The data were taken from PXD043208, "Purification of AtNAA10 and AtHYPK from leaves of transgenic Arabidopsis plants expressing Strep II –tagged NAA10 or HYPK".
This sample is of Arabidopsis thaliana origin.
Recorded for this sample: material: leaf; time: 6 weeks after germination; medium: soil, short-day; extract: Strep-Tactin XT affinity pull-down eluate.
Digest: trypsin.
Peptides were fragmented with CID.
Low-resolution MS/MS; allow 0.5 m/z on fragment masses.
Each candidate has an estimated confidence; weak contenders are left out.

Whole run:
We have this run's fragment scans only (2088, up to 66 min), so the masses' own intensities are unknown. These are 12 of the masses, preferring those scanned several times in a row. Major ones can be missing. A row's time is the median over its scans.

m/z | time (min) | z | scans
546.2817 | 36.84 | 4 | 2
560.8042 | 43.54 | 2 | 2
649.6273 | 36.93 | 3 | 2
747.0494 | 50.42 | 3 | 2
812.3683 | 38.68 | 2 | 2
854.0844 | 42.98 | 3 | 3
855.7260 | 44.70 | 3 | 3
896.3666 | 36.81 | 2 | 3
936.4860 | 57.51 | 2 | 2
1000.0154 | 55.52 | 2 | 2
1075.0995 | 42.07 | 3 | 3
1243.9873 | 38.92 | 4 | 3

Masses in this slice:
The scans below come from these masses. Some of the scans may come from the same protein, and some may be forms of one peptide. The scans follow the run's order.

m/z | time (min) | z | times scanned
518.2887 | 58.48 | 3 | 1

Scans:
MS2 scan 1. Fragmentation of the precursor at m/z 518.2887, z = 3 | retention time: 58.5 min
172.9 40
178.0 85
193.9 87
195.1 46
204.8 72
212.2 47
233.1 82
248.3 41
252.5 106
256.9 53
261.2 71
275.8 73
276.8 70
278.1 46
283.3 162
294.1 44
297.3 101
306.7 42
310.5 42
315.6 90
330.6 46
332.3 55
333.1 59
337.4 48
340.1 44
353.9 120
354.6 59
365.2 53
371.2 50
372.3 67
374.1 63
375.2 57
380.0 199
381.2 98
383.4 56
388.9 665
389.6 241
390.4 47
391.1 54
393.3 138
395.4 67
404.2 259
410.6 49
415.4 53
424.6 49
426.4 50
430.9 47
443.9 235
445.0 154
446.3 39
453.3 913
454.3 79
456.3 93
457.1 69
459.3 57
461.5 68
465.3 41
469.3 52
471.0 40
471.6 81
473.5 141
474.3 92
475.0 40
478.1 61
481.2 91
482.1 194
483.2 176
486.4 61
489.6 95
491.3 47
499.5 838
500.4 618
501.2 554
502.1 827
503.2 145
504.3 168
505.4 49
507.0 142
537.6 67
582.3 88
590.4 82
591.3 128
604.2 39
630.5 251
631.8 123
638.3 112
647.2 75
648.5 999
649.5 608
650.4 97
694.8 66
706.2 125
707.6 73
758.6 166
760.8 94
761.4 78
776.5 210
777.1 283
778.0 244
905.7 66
Peaks accounted for: -
Proposed sequence: unknown

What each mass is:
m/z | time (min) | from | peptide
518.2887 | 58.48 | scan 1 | no label